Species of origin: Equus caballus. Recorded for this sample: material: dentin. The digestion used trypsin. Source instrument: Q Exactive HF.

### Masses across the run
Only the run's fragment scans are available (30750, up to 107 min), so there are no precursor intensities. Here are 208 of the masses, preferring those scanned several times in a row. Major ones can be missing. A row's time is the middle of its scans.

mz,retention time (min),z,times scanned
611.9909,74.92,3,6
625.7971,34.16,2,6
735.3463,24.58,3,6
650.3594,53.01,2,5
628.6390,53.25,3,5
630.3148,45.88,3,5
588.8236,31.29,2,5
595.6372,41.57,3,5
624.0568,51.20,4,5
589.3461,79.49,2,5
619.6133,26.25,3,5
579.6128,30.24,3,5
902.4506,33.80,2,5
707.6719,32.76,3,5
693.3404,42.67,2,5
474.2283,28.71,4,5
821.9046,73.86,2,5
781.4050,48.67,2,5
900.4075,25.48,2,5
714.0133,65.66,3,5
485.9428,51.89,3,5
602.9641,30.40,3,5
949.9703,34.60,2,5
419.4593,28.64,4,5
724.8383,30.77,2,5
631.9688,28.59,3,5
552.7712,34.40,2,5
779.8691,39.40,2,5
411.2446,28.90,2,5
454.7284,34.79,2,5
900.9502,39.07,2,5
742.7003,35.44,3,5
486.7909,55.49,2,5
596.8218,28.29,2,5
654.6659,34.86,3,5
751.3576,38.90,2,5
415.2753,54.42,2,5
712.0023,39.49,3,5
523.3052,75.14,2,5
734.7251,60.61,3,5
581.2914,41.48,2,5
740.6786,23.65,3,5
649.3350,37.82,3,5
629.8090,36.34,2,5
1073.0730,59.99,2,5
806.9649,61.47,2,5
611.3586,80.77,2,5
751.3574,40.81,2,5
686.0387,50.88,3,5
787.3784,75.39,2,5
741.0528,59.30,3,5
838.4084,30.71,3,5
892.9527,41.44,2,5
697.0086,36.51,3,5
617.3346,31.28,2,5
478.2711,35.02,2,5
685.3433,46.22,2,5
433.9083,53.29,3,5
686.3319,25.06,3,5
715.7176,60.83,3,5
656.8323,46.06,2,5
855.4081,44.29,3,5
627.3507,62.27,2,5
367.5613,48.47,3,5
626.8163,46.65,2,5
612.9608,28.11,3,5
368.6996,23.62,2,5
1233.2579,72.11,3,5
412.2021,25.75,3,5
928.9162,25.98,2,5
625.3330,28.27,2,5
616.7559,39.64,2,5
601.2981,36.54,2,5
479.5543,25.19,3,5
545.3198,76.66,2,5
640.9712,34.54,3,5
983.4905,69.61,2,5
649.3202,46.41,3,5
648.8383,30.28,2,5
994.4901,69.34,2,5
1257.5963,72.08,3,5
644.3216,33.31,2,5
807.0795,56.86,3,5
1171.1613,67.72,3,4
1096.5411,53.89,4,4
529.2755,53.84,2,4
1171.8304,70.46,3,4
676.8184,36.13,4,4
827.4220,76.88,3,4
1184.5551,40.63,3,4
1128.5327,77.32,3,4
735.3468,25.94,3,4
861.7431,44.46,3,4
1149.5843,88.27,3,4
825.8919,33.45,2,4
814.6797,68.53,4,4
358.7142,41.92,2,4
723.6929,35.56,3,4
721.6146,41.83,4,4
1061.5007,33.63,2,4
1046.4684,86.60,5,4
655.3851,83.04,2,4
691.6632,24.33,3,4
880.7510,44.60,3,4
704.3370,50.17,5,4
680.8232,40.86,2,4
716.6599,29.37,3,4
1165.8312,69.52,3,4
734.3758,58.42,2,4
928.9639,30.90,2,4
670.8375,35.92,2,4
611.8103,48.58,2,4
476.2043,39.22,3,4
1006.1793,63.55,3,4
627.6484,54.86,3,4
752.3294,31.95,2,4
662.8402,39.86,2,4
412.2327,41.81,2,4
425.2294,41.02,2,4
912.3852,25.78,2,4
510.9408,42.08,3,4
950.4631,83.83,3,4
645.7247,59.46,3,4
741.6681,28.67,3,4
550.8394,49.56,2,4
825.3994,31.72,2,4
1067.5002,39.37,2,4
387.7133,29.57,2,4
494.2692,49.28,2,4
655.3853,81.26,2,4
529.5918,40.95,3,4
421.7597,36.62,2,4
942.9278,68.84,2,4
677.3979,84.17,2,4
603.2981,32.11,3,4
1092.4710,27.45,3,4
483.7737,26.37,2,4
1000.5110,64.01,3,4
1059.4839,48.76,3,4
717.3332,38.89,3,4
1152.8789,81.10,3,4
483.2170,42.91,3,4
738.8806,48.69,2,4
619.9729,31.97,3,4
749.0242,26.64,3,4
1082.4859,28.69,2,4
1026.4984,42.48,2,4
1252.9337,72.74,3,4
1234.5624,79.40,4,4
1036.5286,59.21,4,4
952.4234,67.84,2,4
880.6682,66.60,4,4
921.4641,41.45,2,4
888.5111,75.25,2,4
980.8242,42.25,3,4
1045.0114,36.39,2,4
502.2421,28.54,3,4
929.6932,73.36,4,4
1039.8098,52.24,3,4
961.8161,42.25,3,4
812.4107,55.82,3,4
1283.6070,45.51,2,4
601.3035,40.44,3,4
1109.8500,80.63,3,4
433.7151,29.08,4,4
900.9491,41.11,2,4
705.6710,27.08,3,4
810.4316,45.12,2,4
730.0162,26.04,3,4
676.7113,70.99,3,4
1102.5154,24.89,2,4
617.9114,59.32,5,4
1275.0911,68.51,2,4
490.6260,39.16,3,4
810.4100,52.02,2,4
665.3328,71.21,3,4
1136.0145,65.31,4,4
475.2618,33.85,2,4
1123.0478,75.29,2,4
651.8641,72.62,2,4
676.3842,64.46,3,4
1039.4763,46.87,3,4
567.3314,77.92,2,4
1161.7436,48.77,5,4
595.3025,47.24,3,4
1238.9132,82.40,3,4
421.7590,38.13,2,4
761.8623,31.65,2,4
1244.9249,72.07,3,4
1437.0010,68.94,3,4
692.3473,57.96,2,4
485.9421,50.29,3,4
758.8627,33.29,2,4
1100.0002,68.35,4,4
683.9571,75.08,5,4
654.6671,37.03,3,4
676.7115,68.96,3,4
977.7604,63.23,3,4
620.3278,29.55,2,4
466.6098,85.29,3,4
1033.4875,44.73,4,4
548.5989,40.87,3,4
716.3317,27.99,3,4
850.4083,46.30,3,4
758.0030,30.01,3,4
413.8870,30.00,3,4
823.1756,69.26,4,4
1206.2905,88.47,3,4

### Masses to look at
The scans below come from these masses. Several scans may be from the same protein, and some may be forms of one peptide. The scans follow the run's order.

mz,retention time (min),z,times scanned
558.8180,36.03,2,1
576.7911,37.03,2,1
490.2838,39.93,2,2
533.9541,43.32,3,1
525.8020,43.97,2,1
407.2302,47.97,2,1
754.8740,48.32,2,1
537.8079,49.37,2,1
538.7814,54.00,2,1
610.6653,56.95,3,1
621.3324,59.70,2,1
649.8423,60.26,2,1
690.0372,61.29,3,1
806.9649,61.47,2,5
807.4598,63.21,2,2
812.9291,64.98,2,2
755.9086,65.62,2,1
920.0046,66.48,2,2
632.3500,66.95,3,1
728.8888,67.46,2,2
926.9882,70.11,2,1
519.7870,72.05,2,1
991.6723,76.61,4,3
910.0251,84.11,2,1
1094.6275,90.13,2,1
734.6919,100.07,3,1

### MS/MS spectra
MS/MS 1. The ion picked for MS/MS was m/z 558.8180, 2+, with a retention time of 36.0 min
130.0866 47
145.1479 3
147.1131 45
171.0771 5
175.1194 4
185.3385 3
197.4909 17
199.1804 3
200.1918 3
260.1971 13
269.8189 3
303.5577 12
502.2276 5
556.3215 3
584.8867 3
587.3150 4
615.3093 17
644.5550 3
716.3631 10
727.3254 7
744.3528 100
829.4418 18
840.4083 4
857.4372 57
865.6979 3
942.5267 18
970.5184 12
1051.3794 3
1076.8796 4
Sequence: RQ(deam)ESLELIK, probability 0.95
Source protein: Complement C3 (C3, A0A9L0RG95)
Peak labels: y1+ 147.1131, y2+ 260.1971, b4+ 502.2276, b5+ 615.3093, b6+ 744.3528, b7+ 857.4372, b8+ 970.5184, y1-NH3+ 130.0866, b6-NH3+ 727.3254, b7-NH3+ 840.4083, a5+ 587.3150, a6+ 716.3631, a7+ 829.4418, a8+ 942.5267

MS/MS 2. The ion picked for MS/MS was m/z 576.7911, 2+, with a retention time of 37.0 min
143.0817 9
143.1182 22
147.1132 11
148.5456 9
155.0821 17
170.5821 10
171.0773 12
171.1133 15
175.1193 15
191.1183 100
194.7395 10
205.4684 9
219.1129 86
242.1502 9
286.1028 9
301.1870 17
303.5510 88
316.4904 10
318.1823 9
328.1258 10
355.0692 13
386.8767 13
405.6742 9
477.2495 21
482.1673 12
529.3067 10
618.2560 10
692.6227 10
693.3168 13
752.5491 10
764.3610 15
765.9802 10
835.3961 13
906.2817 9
Sequence: FAVAATDC(cam)VAK, probability 0.99
Source protein: Alpha-2-HS-glycoprotein (AHSG, A0A5F5Q0V8)
Peak labels: y1+ 147.1132, y4+ 477.2495, y6+ 693.3168, y7+ 764.3610, y8+ 835.3961, b2+ 219.1129, b3+ 318.1823, a2+ 191.1183, int(AA) 143.0817, int(AV-CO) 143.1182, int(AV) 171.1133, int(AVA) 242.1502

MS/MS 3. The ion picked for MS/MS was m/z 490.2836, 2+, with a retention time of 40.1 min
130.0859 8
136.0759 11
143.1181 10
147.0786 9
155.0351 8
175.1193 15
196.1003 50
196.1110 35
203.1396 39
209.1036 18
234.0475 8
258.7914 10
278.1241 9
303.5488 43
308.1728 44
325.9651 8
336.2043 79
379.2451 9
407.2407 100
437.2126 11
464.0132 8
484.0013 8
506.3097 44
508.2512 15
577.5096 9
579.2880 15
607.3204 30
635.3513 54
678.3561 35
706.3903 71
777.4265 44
Sequence: VVHAVEAALA, probability 0.99
Source protein: Alpha-2-HS-glycoprotein (AHSG, A0A5F5Q0V8)
Peak labels: y2+ 203.1396, b3+ 336.2043, b4+ 407.2407, b5+ 506.3097, b6+ 635.3513, b7+ 706.3903, b8+ 777.4265, a4+ 379.2451, int(HA) 209.1036, int(VHA) 308.1728, int(HAVE) 437.2126

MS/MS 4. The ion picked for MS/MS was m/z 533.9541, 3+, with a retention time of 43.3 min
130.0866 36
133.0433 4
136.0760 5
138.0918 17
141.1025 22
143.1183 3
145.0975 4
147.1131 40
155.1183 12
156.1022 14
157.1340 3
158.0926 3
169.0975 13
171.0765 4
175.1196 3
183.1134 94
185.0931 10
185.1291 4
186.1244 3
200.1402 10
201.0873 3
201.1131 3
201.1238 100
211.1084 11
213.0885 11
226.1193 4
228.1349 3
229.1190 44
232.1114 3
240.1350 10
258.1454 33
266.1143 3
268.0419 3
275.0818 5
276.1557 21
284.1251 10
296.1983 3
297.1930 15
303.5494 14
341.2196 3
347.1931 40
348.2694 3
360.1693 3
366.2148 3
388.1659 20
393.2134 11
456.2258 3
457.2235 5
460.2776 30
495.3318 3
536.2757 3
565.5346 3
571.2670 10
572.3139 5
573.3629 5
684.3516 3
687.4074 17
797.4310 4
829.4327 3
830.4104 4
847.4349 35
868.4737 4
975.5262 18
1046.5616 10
Sequence: EVIDPAKC(cam)NLLAEK, probability 0.99
Source protein: Alpha-2-HS-glycoprotein (AHSG, A0A5F5Q0V8)
Peak labels: y1+ 147.1131, y2+ 276.1557, y3+ 347.1931, y4+ 460.2776, y5+ 573.3629, y6+ 687.4074, y7+ 847.4349, y8+ 975.5262, y9+ 1046.5616, y10++ 572.3139, b2+ 229.1190, y1-NH3+ 130.0866, y2-H2O+ 258.1454, y7-H2O+ 829.4327, y7-NH3+ 830.4104, b2-H2O+ 211.1084, b5-H2O+ 536.2757, a2+ 201.1238, int(PA-CO) 141.1025, int(LA-CO) 157.1340, int(PA) 169.0975, int(DP-CO) 185.0931, int(LA) 185.1291, int(AK) 200.1402, int(AE) 201.0873, int(DP) 213.0885, int(NL) 228.1349, int(C(cam)N) 275.0818, int(DPA) 284.1251, int(PAK) 297.1930, int(NLL) 341.2196, int(AKC(cam)) 360.1693, int(C(cam)NL) 388.1659, int(PAKC(cam)) 457.2235, int(PAKC(cam)N) 571.2670, int(PAKC(cam)NL) 684.3516, imm(C(cam)) 133.0433

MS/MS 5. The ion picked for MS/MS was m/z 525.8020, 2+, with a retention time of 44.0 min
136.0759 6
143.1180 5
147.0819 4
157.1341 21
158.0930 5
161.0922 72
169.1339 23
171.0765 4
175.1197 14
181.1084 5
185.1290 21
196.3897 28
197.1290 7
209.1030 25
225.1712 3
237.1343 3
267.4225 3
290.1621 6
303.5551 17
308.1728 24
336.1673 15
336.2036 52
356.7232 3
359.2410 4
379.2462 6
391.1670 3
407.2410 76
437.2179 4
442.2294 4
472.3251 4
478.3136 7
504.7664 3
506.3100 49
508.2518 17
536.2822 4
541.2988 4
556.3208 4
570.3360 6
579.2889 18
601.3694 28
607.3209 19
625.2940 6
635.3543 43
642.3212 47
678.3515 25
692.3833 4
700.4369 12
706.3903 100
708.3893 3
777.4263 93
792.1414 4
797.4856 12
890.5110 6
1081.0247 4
Compared with scan 3, this peptide measures about 71.04 Da heavier. Shared peaks include that scan's b3+, b4+, b5+, b6+, b7+ and b8+.
Sequence: VVHAVEAALAA, probability 0.99
Source protein: Alpha-2-HS-glycoprotein (AHSG, A0A5F5Q0V8)
Peak labels: y2+ 161.0922, b3+ 336.2036, b4+ 407.2410, b5+ 506.3100, b6+ 635.3543, b7+ 706.3903, b8+ 777.4263, b9+ 890.5110, a4+ 379.2462, a5+ 478.3136, int(AL-CO) 157.1341, int(HA-CO) 181.1084, int(AL) 185.1290, int(HA) 209.1030, int(VH) 237.1343, int(VHA) 308.1728, int(HAVE) 437.2179

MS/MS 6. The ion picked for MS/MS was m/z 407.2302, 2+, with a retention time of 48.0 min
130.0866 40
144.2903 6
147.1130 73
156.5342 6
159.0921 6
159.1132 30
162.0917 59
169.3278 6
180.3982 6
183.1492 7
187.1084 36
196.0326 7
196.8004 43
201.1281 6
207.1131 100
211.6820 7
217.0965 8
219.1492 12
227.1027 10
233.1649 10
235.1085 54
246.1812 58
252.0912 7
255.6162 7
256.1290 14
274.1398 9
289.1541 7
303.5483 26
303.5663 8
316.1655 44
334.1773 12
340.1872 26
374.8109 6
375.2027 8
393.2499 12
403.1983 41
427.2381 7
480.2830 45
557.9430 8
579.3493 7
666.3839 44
Sequence: FSVSFVK, probability 0.99
Source protein: Alpha-2-HS-glycoprotein (AHSG, A0A5F5Q0V8)
Peak labels: y1+ 147.1130, y2+ 246.1812, y3+ 393.2499, y4+ 480.2830, y5+ 579.3493, y6+ 666.3839, b2+ 235.1085, b3+ 334.1773, y1-NH3+ 130.0866, b2-H2O+ 217.0965, b3-H2O+ 316.1655, b4-H2O+ 403.1983, a2+ 207.1131, int(SV-CO) 159.1132, int(SV) 187.1084, int(SVS-H2O) 256.1290, int(SVS) 274.1398

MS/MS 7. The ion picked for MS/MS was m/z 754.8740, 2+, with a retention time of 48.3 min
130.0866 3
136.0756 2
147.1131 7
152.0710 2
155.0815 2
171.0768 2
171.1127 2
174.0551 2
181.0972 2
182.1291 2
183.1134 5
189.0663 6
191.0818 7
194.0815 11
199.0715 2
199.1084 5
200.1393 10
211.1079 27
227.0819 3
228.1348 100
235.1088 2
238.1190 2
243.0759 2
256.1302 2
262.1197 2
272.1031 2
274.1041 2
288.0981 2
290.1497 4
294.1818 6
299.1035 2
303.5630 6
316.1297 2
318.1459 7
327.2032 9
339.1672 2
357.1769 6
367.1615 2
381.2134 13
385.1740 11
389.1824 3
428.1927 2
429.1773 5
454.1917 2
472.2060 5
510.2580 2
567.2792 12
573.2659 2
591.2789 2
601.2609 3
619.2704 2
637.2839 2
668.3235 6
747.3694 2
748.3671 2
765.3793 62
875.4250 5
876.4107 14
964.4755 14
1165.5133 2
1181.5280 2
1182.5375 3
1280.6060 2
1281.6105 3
Sequence: VQVW(diox)AQPTGESFK, probability 0.90
Source protein: Alpha-2-HS-glycoprotein (AHSG, A0A5F5Q0V8)
Peak labels: y1+ 147.1131, y2+ 294.1818, y3+ 381.2134, y4+ 510.2580, y5+ 567.2792, y6+ 668.3235, y7+ 765.3793, y9+ 964.4755, y10+ 1182.5375, y11+ 1281.6105, b2+ 228.1348, b3+ 327.2032, y1-NH3+ 130.0866, y7-H2O+ 747.3694, y8-H2O+ 875.4250, y8-NH3+ 876.4107, y10-NH3+ 1165.5133, b2-NH3+ 211.1079, a2+ 200.1393, int(PT-CO) 171.1127, int(PT-H2O) 181.0972, int(PT) 199.1084, int(SF) 235.1088, int(PTG-H2O) 238.1190, int(PTG) 256.1302, int(GES) 274.1041, int(VW(diox)-CO) 290.1497, int(VW(diox)) 318.1459, int(PTGE) 385.1740, int(VW(diox)A) 389.1824, int(PTGES) 472.2060, int(PTGESF) 619.2704

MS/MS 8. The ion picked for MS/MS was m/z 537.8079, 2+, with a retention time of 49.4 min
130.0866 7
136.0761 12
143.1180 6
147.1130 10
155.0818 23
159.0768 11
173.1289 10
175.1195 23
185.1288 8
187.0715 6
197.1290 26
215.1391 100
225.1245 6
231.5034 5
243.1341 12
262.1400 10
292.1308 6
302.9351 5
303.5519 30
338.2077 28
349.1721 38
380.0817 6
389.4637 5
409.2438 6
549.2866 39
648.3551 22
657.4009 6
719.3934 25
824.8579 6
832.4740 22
Sequence: EILAVSLSDK, probability 0.99
Source protein: Complement C3 (C3, A0A9L0RG95)
Peak labels: y1+ 147.1130, y2+ 262.1400, y3+ 349.1721, y5+ 549.2866, y6+ 648.3551, y7+ 719.3934, y8+ 832.4740, b2+ 243.1341, y1-NH3+ 130.0866, b2-H2O+ 225.1245, b3-H2O+ 338.2077, b4-H2O+ 409.2438, a2+ 215.1391, int(LA) 185.1288

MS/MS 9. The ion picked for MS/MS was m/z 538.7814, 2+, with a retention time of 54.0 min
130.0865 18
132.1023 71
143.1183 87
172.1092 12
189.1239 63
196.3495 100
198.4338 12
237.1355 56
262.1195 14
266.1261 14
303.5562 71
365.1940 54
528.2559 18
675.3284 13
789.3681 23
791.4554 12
Sequence: VHQYFNVGL, probability 0.99
Source protein: Complement C3 (C3, A0A9L0RG95)
Peak labels: y1+ 132.1023, y2+ 189.1239, b2+ 237.1355, b3+ 365.1940, b4+ 528.2559, b5+ 675.3284, b6+ 789.3681, int(FN) 262.1195, int(HQ) 266.1261

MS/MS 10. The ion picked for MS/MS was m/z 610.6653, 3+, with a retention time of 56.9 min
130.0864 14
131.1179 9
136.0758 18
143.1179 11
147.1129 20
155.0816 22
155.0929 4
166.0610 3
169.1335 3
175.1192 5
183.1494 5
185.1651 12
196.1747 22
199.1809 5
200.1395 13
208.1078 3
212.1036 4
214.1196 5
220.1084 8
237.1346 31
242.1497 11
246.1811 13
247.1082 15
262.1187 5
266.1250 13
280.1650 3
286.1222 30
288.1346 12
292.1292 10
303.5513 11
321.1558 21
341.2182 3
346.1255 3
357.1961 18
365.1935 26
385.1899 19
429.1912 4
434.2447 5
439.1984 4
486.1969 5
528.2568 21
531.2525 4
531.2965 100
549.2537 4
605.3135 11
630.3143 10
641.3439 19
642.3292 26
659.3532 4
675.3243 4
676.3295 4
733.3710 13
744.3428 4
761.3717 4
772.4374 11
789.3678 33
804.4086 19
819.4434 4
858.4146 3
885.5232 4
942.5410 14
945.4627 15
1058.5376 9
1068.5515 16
Relative to scan 9, this peptide measures about 753.43 Da heavier. Shared peaks include scan 9's b2+, b3+, b4+, b5+ and b6+. Shifted by that mass: that scan's y1+ to 885.5232 (y8+ here), y2+ to 942.5410 (y9+ here).
Sequence: VHQYFNVGLIQPGMVK, probability 0.99
Source protein: Complement C3 (C3, A0A9L0RG95)
Peak labels: y1+ 147.1129, y2+ 246.1811, y4+ 434.2447, y5+ 531.2965, y6+ 659.3532, y7+ 772.4374, y8+ 885.5232, y9+ 942.5410, b2+ 237.1346, b3+ 365.1935, b4+ 528.2568, b5+ 675.3243, b6+ 789.3678, b8+ 945.4627, b9+ 1058.5376, y1-NH3+ 130.0864, y6-NH3+ 642.3292, b11-H2O++ 641.3439, a6+ 761.3717, int(PG) 155.0816, int(NV) 214.1196, int(IQ) 242.1497, int(FN) 262.1187, int(HQ) 266.1250, int(PGM) 286.1222, int(QY) 292.1292, int(PGMV) 385.1899, int(HQY) 429.1912, int(QYF) 439.1984, imm(Y) 136.0758

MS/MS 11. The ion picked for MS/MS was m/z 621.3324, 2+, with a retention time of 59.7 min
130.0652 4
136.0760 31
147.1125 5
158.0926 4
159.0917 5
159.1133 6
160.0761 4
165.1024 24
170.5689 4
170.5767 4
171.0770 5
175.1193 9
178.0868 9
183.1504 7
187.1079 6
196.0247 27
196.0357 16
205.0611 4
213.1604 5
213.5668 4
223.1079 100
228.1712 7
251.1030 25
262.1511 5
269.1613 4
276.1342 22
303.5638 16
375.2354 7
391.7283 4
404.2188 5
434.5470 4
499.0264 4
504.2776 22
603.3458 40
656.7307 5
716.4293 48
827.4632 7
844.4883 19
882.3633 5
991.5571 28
Sequence: SYFQLVEISR, probability 0.99
Source protein: Alpha-2-HS-glycoprotein (AHSG, A0A5F5Q0V8)
Peak labels: y1+ 175.1193, y2+ 262.1511, y3+ 375.2354, y4+ 504.2776, y5+ 603.3458, y6+ 716.4293, y7+ 844.4883, y8+ 991.5571, b2+ 251.1030, y1-NH3+ 158.0926, y7-NH3+ 827.4632, a2+ 223.1079, int(LV) 213.1604, int(FQ) 276.1342, imm(Y) 136.0760

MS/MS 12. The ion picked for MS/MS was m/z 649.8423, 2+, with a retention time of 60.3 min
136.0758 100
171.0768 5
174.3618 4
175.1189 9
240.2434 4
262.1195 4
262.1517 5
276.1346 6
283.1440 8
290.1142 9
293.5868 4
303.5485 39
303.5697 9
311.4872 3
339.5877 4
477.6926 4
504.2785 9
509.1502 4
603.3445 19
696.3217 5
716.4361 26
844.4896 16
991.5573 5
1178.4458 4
Relative to scan 11, the neutral mass is about 57.02 Da heavier. The peaks in common include scan 11's y1+, y2+, y4+, y5+, y6+, y7+ and y8+.
Sequence: GSYFQLVEISR, probability 0.99
Source protein: Alpha-2-HS-glycoprotein (AHSG, A0A5F5Q0V8)
Peak labels: y1+ 175.1189, y2+ 262.1517, y4+ 504.2785, y5+ 603.3445, y6+ 716.4361, y7+ 844.4896, y8+ 991.5573, b3-H2O+ 290.1142, int(FQ) 276.1346, imm(Y) 136.0758

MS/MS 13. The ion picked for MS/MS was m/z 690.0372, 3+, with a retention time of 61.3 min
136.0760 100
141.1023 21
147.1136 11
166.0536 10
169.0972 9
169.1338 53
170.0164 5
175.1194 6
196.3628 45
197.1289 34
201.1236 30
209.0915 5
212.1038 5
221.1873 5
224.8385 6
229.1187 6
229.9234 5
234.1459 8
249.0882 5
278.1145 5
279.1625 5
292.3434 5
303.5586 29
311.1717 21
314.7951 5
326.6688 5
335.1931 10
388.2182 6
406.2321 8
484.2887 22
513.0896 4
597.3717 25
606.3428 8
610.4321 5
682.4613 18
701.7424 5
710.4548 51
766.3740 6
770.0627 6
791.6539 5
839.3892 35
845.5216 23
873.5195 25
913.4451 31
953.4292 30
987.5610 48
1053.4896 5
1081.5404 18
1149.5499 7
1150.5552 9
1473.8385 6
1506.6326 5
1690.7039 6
Sequence: VRVELLYNPAFC(cam)SLATSK, probability 0.99
Source protein: Complement C3 (C3, A0A9L0RG95)
Peak labels: y1+ 147.1136, y2+ 234.1459, y3+ 335.1931, y4+ 406.2321, y6+ 606.3428, y7+ 766.3740, y8+ 913.4451, y10+ 1081.5404, b4+ 484.2887, b5+ 597.3717, b6+ 710.4548, b7+ 873.5195, b8+ 987.5610, y4-H2O+ 388.2182, a6+ 682.4613, a7+ 845.5216, int(PA-CO) 141.1023, int(PA) 169.0972, int(SL) 201.1236, int(NP) 212.1038, int(VE) 229.1187, int(YN) 278.1145, imm(Y) 136.0760

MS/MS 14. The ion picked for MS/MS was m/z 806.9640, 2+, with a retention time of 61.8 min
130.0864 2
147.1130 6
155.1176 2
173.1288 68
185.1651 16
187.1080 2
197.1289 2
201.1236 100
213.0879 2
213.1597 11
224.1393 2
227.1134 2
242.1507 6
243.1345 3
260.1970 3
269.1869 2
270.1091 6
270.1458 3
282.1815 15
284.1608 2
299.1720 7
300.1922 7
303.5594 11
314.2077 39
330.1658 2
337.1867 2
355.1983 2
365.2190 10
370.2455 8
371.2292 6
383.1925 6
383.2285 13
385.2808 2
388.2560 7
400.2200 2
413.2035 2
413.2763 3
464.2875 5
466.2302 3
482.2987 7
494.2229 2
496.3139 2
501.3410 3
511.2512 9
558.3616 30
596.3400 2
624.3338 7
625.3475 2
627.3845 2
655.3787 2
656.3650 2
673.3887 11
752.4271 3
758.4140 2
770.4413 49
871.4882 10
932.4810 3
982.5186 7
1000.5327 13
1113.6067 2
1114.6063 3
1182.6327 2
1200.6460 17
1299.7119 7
Sequence: TVIVSIETPDGIQIK, probability 0.99
Source protein: Complement C3 (C3, A0A9L0RG95)
Peak labels: y1+ 147.1130, y2+ 260.1970, y3+ 388.2560, y4+ 501.3410, y5+ 558.3616, y6+ 673.3887, y7+ 770.4413, y8+ 871.4882, y9+ 1000.5327, y10+ 1113.6067, y11+ 1200.6460, y12+ 1299.7119, b2+ 201.1236, b3+ 314.2077, b4+ 413.2763, y1-NH3+ 130.0864, y3-H2O+ 370.2455, y3-NH3+ 371.2292, y6-H2O+ 655.3787, y6-NH3+ 656.3650, y7-H2O+ 752.4271, y9-H2O+ 982.5186, y11-H2O+ 1182.6327, b5-H2O+ 482.2987, a2+ 173.1288, a4+ 385.2808, int(VI-CO) 185.1651, int(VS) 187.1080, int(PD) 213.0879, int(VI) 213.1597, int(IQ) 242.1507, int(IE) 243.1345, int(PDG) 270.1091, int(IVS-H2O) 282.1815, int(GIQ) 299.1720, int(IVS) 300.1922, int(SIE) 330.1658, int(PDGI) 383.1925, int(PDGIQ) 511.2512, int(PDGIQI) 624.3338

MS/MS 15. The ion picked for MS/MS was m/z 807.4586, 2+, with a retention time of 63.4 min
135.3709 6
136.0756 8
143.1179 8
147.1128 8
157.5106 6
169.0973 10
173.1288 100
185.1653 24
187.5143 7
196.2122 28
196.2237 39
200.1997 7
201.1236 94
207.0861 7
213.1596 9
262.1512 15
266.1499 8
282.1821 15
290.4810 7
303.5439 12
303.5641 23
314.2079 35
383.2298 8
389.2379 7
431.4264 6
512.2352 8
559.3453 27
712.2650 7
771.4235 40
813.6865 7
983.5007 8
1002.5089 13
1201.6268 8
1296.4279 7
Compared with scan 14, this peptide measures about 0.99 Da heavier. Shared peaks include that scan's b2+, b3+ and y1+. Moved by the same mass: that scan's y3+ to 389.2379, y5+ to 559.3453, y7+ to 771.4235, y11+ to 1201.6268.
Sequence: TVIVSIETPDGIQ(deam)IK, probability 0.95
Source protein: Complement C3 (C3, A0A9L0RG95)
Peak labels: y1+ 147.1128, y3+ 389.2379, y5+ 559.3453, y7+ 771.4235, y11+ 1201.6268, b2+ 201.1236, b3+ 314.2079, y9-H2O+ 983.5007, a2+ 173.1288, int(VI-CO) 185.1653, int(VI) 213.1596, int(PDGIQ(deam)) 512.2352

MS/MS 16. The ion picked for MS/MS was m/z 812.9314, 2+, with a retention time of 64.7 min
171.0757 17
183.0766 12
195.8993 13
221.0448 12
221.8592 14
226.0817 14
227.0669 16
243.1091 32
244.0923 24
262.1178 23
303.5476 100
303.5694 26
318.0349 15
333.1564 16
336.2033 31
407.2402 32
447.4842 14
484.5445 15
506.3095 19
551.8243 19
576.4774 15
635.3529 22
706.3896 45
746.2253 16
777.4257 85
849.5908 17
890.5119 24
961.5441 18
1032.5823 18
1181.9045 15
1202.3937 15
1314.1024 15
Compared with scan 5, the neutral mass is about 574.26 Da heavier. The peaks in common include that scan's b3+, b4+, b5+, b6+, b7+, b8+ and b9+.
Sequence: VVHAVEAALAAFNAQN, probability 0.99
Source protein: Alpha-2-HS-glycoprotein (AHSG, A0A5F5Q0V8)
Peak labels: b3+ 336.2033, b4+ 407.2402, b5+ 506.3095, b6+ 635.3529, b7+ 706.3896, b8+ 777.4257, b9+ 890.5119, b10+ 961.5441, b11+ 1032.5823, y2-H2O+ 243.1091, y2-NH3+ 244.0923, int(FN) 262.1178, int(AFN) 333.1564

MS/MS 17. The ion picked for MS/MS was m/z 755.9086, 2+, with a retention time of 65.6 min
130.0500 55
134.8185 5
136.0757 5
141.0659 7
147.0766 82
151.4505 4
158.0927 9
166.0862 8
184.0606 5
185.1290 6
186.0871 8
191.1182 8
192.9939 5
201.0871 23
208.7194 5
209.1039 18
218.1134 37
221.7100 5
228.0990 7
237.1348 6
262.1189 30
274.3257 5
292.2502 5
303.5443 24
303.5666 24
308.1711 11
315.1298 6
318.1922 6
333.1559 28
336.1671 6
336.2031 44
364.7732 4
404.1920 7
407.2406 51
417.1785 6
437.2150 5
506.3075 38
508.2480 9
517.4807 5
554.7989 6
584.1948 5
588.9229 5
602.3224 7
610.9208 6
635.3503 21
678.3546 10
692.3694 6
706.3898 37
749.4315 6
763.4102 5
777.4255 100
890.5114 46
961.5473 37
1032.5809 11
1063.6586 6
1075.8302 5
Compared with scan 16, the neutral mass is about 114.05 Da lighter. Shared peaks include scan 16's b4+, b5+, b6+, b7+, b8+, b9+, b10+ and b11+.
Sequence: VVHAVEAALAAFNAQ, probability 0.99
Source protein: Alpha-2-HS-glycoprotein (AHSG, A0A5F5Q0V8)
Peak labels: y1+ 147.0766, y2+ 218.1134, b3+ 336.2031, b4+ 407.2406, b5+ 506.3075, b6+ 635.3503, b7+ 706.3898, b8+ 777.4255, b9+ 890.5114, b10+ 961.5473, b11+ 1032.5809, y1-NH3+ 130.0500, y2-NH3+ 201.0871, y3-NH3+ 315.1298, b3-H2O+ 318.1922, a8+ 749.4315, int(NA-CO) 158.0927, int(AL) 185.1290, int(NA) 186.0871, int(HA) 209.1039, int(VH) 237.1348, int(FN) 262.1189, int(VHA) 308.1711, int(AFN) 333.1559, int(AAFN) 404.1920, int(HAVE) 437.2150

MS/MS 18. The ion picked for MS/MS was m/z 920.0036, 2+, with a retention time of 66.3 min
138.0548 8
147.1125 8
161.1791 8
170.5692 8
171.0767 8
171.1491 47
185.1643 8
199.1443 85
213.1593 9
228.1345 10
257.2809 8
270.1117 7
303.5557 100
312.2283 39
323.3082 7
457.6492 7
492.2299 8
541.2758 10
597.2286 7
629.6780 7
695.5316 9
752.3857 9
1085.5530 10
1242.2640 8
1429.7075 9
Sequence: VVLVGAQSGYLFIQ(deam)TDK, probability 0.80
Source protein: Complement C3 (C3, A0A9L0RG95), if the peptide is right
Peak labels: y1+ 147.1125, y4+ 492.2299, y6+ 752.3857, y9+ 1085.5530, b2+ 199.1443, b3+ 312.2283, a2+ 171.1491, int(VL-CO) 185.1643, int(VL) 213.1593, int(VGA) 228.1345

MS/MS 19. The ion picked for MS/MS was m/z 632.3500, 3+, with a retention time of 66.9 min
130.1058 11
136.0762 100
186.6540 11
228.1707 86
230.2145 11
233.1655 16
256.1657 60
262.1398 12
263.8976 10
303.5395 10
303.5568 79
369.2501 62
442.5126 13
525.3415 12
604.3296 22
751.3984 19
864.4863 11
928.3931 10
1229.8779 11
Sequence: (cam)-VVLVGAQSGYLFIQTDK, probability 0.40
Source protein: Complement C3 (C3, A0A9L0RG95), if the peptide is right
Peak labels: y2+ 262.1398, y5+ 604.3296, y6+ 751.3984, y7+ 864.4863, b2+ 256.1657, b3+ 369.2501, b5+ 525.3415, a2+ 228.1707, imm(Y) 136.0762

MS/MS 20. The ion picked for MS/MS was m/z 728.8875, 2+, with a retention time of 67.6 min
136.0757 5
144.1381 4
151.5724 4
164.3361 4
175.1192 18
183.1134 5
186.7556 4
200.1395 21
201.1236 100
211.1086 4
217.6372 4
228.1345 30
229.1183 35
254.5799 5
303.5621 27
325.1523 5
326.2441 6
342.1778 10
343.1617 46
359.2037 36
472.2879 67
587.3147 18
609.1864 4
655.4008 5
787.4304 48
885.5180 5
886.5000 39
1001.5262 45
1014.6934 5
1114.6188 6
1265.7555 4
Sequence: DLNLDVSIN(deam)LPSR, probability 0.99
Source protein: Complement C3 (C3, A0A9L0RG95)
Peak labels: y1+ 175.1192, y3+ 359.2037, y4+ 472.2879, y5+ 587.3147, y7+ 787.4304, y8+ 886.5000, y9+ 1001.5262, y10+ 1114.6188, b2+ 229.1183, b3+ 343.1617, y3-NH3+ 342.1778, b2-H2O+ 211.1086, b3-H2O+ 325.1523, a2+ 201.1236, int(LN-CO) 200.1395, int(LN) 228.1345

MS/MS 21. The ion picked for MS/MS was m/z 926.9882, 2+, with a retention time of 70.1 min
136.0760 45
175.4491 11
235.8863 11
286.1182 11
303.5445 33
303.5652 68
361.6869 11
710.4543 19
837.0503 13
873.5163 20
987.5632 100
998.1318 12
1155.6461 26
Compared with scan 13, the neutral mass is about 215.13 Da lighter. Shared peaks include scan 13's b6+, b7+ and b8+.
Sequence: VRVELLYNPAFC(cam)SLAT, probability 0.90
Source protein: Complement C3 (C3, A0A9L0RG95)
Peak labels: b6+ 710.4543, b7+ 873.5163, b8+ 987.5632, b10+ 1155.6461, imm(Y) 136.0760

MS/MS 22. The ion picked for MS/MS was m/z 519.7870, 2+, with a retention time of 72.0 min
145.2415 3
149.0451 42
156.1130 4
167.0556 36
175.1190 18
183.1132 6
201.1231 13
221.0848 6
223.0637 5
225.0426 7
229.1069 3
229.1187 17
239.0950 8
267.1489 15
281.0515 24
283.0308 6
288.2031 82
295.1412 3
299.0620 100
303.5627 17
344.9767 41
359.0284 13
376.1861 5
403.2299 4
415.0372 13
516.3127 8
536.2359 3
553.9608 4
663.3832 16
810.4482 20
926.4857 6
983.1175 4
Sequence: LDFFIDLR, probability 0.99
Source protein: Complement C3 (C3, A0A9L0RG95)
Peak labels: y1+ 175.1190, y2+ 288.2031, y3+ 403.2299, y4+ 516.3127, y5+ 663.3832, y6+ 810.4482, b2+ 229.1187, b3+ 376.1861, a2+ 201.1231

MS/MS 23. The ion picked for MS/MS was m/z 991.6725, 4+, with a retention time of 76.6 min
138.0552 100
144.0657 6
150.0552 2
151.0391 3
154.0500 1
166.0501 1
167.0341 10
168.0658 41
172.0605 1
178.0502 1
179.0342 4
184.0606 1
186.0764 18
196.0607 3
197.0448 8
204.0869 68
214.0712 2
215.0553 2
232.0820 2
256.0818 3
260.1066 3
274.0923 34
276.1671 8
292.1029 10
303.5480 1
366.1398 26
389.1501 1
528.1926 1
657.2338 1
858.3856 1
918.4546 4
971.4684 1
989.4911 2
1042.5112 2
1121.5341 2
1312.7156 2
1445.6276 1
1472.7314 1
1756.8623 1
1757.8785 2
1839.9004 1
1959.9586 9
Sequence: VC(cam)LDC(cam)PLLAPLN(HexNAc4Hex5NeuAc2)DTR as its M+2 isotope, probability 0.90
Source protein: Alpha-2-HS-glycoprotein (AHSG, A0A5F5Q0V8)
Peak labels: y2+ 276.1671, b2+ 260.1066, b7+ 858.3856, b8+ 971.4684, b9+ 1042.5112, HexNAc fragment 138.0552, HexNAc fragment 144.0657, HexNAc-2H2O 168.0658, HexNAc-H2O 186.0764, HexNAc 204.0869, NeuAc-H2O 274.0923, NeuAc 292.1029, HexHexNAc 366.1398, Hex2HexNAc 528.1926, HexHexNAcNeuAc 657.2338, Y0+ 1756.8623, Y1+ 1959.9586, int(C(cam)LD) 389.1501, Y0+ M+1 1757.8785

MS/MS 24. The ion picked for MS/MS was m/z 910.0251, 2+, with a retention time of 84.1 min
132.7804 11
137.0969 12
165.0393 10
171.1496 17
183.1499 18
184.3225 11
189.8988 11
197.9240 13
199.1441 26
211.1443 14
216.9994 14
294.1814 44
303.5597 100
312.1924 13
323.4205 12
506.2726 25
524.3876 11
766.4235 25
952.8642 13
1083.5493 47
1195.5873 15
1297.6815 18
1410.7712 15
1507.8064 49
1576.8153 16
Sequence: VVLPLTITTDFIPSFR, probability 0.90
Source protein: Complement C3 (C3, A0A9L0RG95)
Peak labels: y4+ 506.2726, y6+ 766.4235, y9+ 1083.5493, y11+ 1297.6815, y12+ 1410.7712, y13+ 1507.8064, b2+ 199.1441, a2+ 171.1496, int(PLT-H2O) 294.1814, int(PLT) 312.1924

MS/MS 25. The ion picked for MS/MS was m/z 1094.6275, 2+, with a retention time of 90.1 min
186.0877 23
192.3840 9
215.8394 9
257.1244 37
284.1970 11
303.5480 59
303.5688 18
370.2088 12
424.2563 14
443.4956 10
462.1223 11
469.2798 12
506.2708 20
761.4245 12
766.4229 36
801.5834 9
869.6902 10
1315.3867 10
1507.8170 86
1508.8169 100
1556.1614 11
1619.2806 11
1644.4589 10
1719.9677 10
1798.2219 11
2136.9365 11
Compared with scan 24, this peptide measures about 369.20 Da heavier. Shared peaks include that scan's y4+, y6+ and y13+.
Sequence: GQALVVLPLTITTDFIPSFR, probability 0.90
Source protein: Complement C3 (C3, A0A9L0RG95)
Peak labels: y4+ 506.2708, y6+ 766.4229, y13+ 1507.8170, y15+ 1719.9677, b2+ 186.0877, b3+ 257.1244, b4+ 370.2088, b5+ 469.2798, int(ALV) 284.1970, y13+ M+1 1508.8169

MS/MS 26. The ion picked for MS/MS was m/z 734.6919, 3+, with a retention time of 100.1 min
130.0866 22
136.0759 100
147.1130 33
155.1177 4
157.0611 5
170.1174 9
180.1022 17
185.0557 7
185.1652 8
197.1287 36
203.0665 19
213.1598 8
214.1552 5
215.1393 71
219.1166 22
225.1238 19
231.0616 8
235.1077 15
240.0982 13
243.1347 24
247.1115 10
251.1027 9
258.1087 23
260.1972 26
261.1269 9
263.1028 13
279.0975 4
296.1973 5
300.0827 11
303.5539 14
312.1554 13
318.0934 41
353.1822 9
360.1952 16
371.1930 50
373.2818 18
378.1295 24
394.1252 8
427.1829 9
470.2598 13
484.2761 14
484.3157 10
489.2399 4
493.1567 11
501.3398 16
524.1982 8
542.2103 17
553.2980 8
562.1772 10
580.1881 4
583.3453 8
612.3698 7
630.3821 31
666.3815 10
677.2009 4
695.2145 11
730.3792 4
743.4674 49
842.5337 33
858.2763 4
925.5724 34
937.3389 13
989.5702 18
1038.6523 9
Sequence: ELSDDFDDYIM(ox)VIEQIIK, probability 0.99
Source protein: Complement C3 (C3, A0A9L0RG95)
Peak labels: y1+ 147.1130, y2+ 260.1972, y3+ 373.2818, y4+ 501.3398, y5+ 630.3821, y6+ 743.4674, y7+ 842.5337, y8+ 989.5702, b2+ 243.1347, b8+ 937.3389, y1-NH3+ 130.0866, y4-NH3+ 484.3157, y5-H2O+ 612.3698, y8-CH4SO+ 925.5724, y9-CH4SO+ 1038.6523, b2-H2O+ 225.1238, b3-H2O+ 312.1554, b4-H2O+ 427.1829, b5-H2O+ 542.2103, a2+ 215.1393, int(SD-H2O) 185.0557, int(VI-CO) 185.1652, int(SD) 203.0665, int(VI) 213.1598, int(M(ox)V-CO) 219.1166, int(DD) 231.0616, int(DF-CO) 235.1077, int(EQ-H2O) 240.0982, int(M(ox)V) 247.1115, int(DY-CO) 251.1027, int(EQ) 258.1087, int(IM(ox)) 261.1269, int(DF) 263.1028, int(DY) 279.0975, int(SDD-H2O) 300.0827, int(SDD) 318.0934, int(IEQ-H2O) 353.1822, int(IM(ox)V) 360.1952, int(IEQ) 371.1930, int(DDF) 378.1295, int(DDY) 394.1252, int(VIEQ) 470.2598, int(IEQI) 484.2761, int(M(ox)VIE) 489.2399, int(DDFD) 493.1567, imm(Y) 136.0759

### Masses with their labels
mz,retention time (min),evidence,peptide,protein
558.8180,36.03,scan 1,RQ(deam)ESLELIK,Complement C3 (A0A9L0RG95)
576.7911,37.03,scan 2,FAVAATDC(cam)VAK,AHSG
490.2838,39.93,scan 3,VVHAVEAALA,AHSG
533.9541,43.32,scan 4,EVIDPAKC(cam)NLLAEK,AHSG
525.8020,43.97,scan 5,VVHAVEAALAA,AHSG
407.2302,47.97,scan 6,FSVSFVK,AHSG
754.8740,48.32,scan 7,VQVW(diox)AQPTGESFK,AHSG
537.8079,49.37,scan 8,EILAVSLSDK,Complement C3 (A0A9L0RG95)
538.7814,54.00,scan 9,VHQYFNVGL,Complement C3 (A0A9L0RG95)
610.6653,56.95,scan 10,VHQYFNVGLIQPGMVK,Complement C3 (A0A9L0RG95)
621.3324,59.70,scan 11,SYFQLVEISR,AHSG
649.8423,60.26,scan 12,GSYFQLVEISR,AHSG
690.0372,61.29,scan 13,VRVELLYNPAFC(cam)SLATSK,Complement C3 (A0A9L0RG95)
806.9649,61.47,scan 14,TVIVSIETPDGIQIK,Complement C3 (A0A9L0RG95)
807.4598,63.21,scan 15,TVIVSIETPDGIQ(deam)IK,Complement C3 (A0A9L0RG95)
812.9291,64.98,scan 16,VVHAVEAALAAFNAQN,AHSG
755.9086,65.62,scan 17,VVHAVEAALAAFNAQ,AHSG
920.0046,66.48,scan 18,VVLVGAQSGYLFIQ(deam)TDK (uncertain),"Complement C3 (A0A9L0RG95), if the peptide is right"
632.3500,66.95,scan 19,(cam)-VVLVGAQSGYLFIQTDK (only a guess),"Complement C3 (A0A9L0RG95), if the peptide is right"
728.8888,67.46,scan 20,DLNLDVSIN(deam)LPSR,Complement C3 (A0A9L0RG95)
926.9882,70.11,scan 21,VRVELLYNPAFC(cam)SLAT,Complement C3 (A0A9L0RG95)
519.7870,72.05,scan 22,LDFFIDLR,Complement C3 (A0A9L0RG95)
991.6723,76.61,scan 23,VC(cam)LDC(cam)PLLAPLN(HexNAc4Hex5NeuAc2)DTR as its M+2 isotope,AHSG
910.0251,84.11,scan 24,VVLPLTITTDFIPSFR,Complement C3 (A0A9L0RG95)
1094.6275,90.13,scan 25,GQALVVLPLTITTDFIPSFR,Complement C3 (A0A9L0RG95)
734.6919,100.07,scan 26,ELSDDFDDYIM(ox)VIEQIIK,Complement C3 (A0A9L0RG95)

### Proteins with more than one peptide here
- Scans 1, 8, 9, 10, 13, 14, 15, 20, 21, 22, 24, 25 and 26: 12 peptides of Complement C3 (C3, A0A9L0RG95). These scans cover residues 235-249, 583-602, 876-885, 900-907, 935-952, 1115-1123, 1364-1376, 1536-1551 and 1626-1643 of its 1736 residues. Scans 18 and 19 may belong here too.
- Scans 2, 3, 4, 5, 6, 7, 11, 12, 16, 17 and 23: 11 peptides of Alpha-2-HS-glycoprotein (AHSG, A0A5F5Q0V8). These scans cover residues 66-78, 124-130, 144-174, 176-186 and 200-224 of its 363 residues.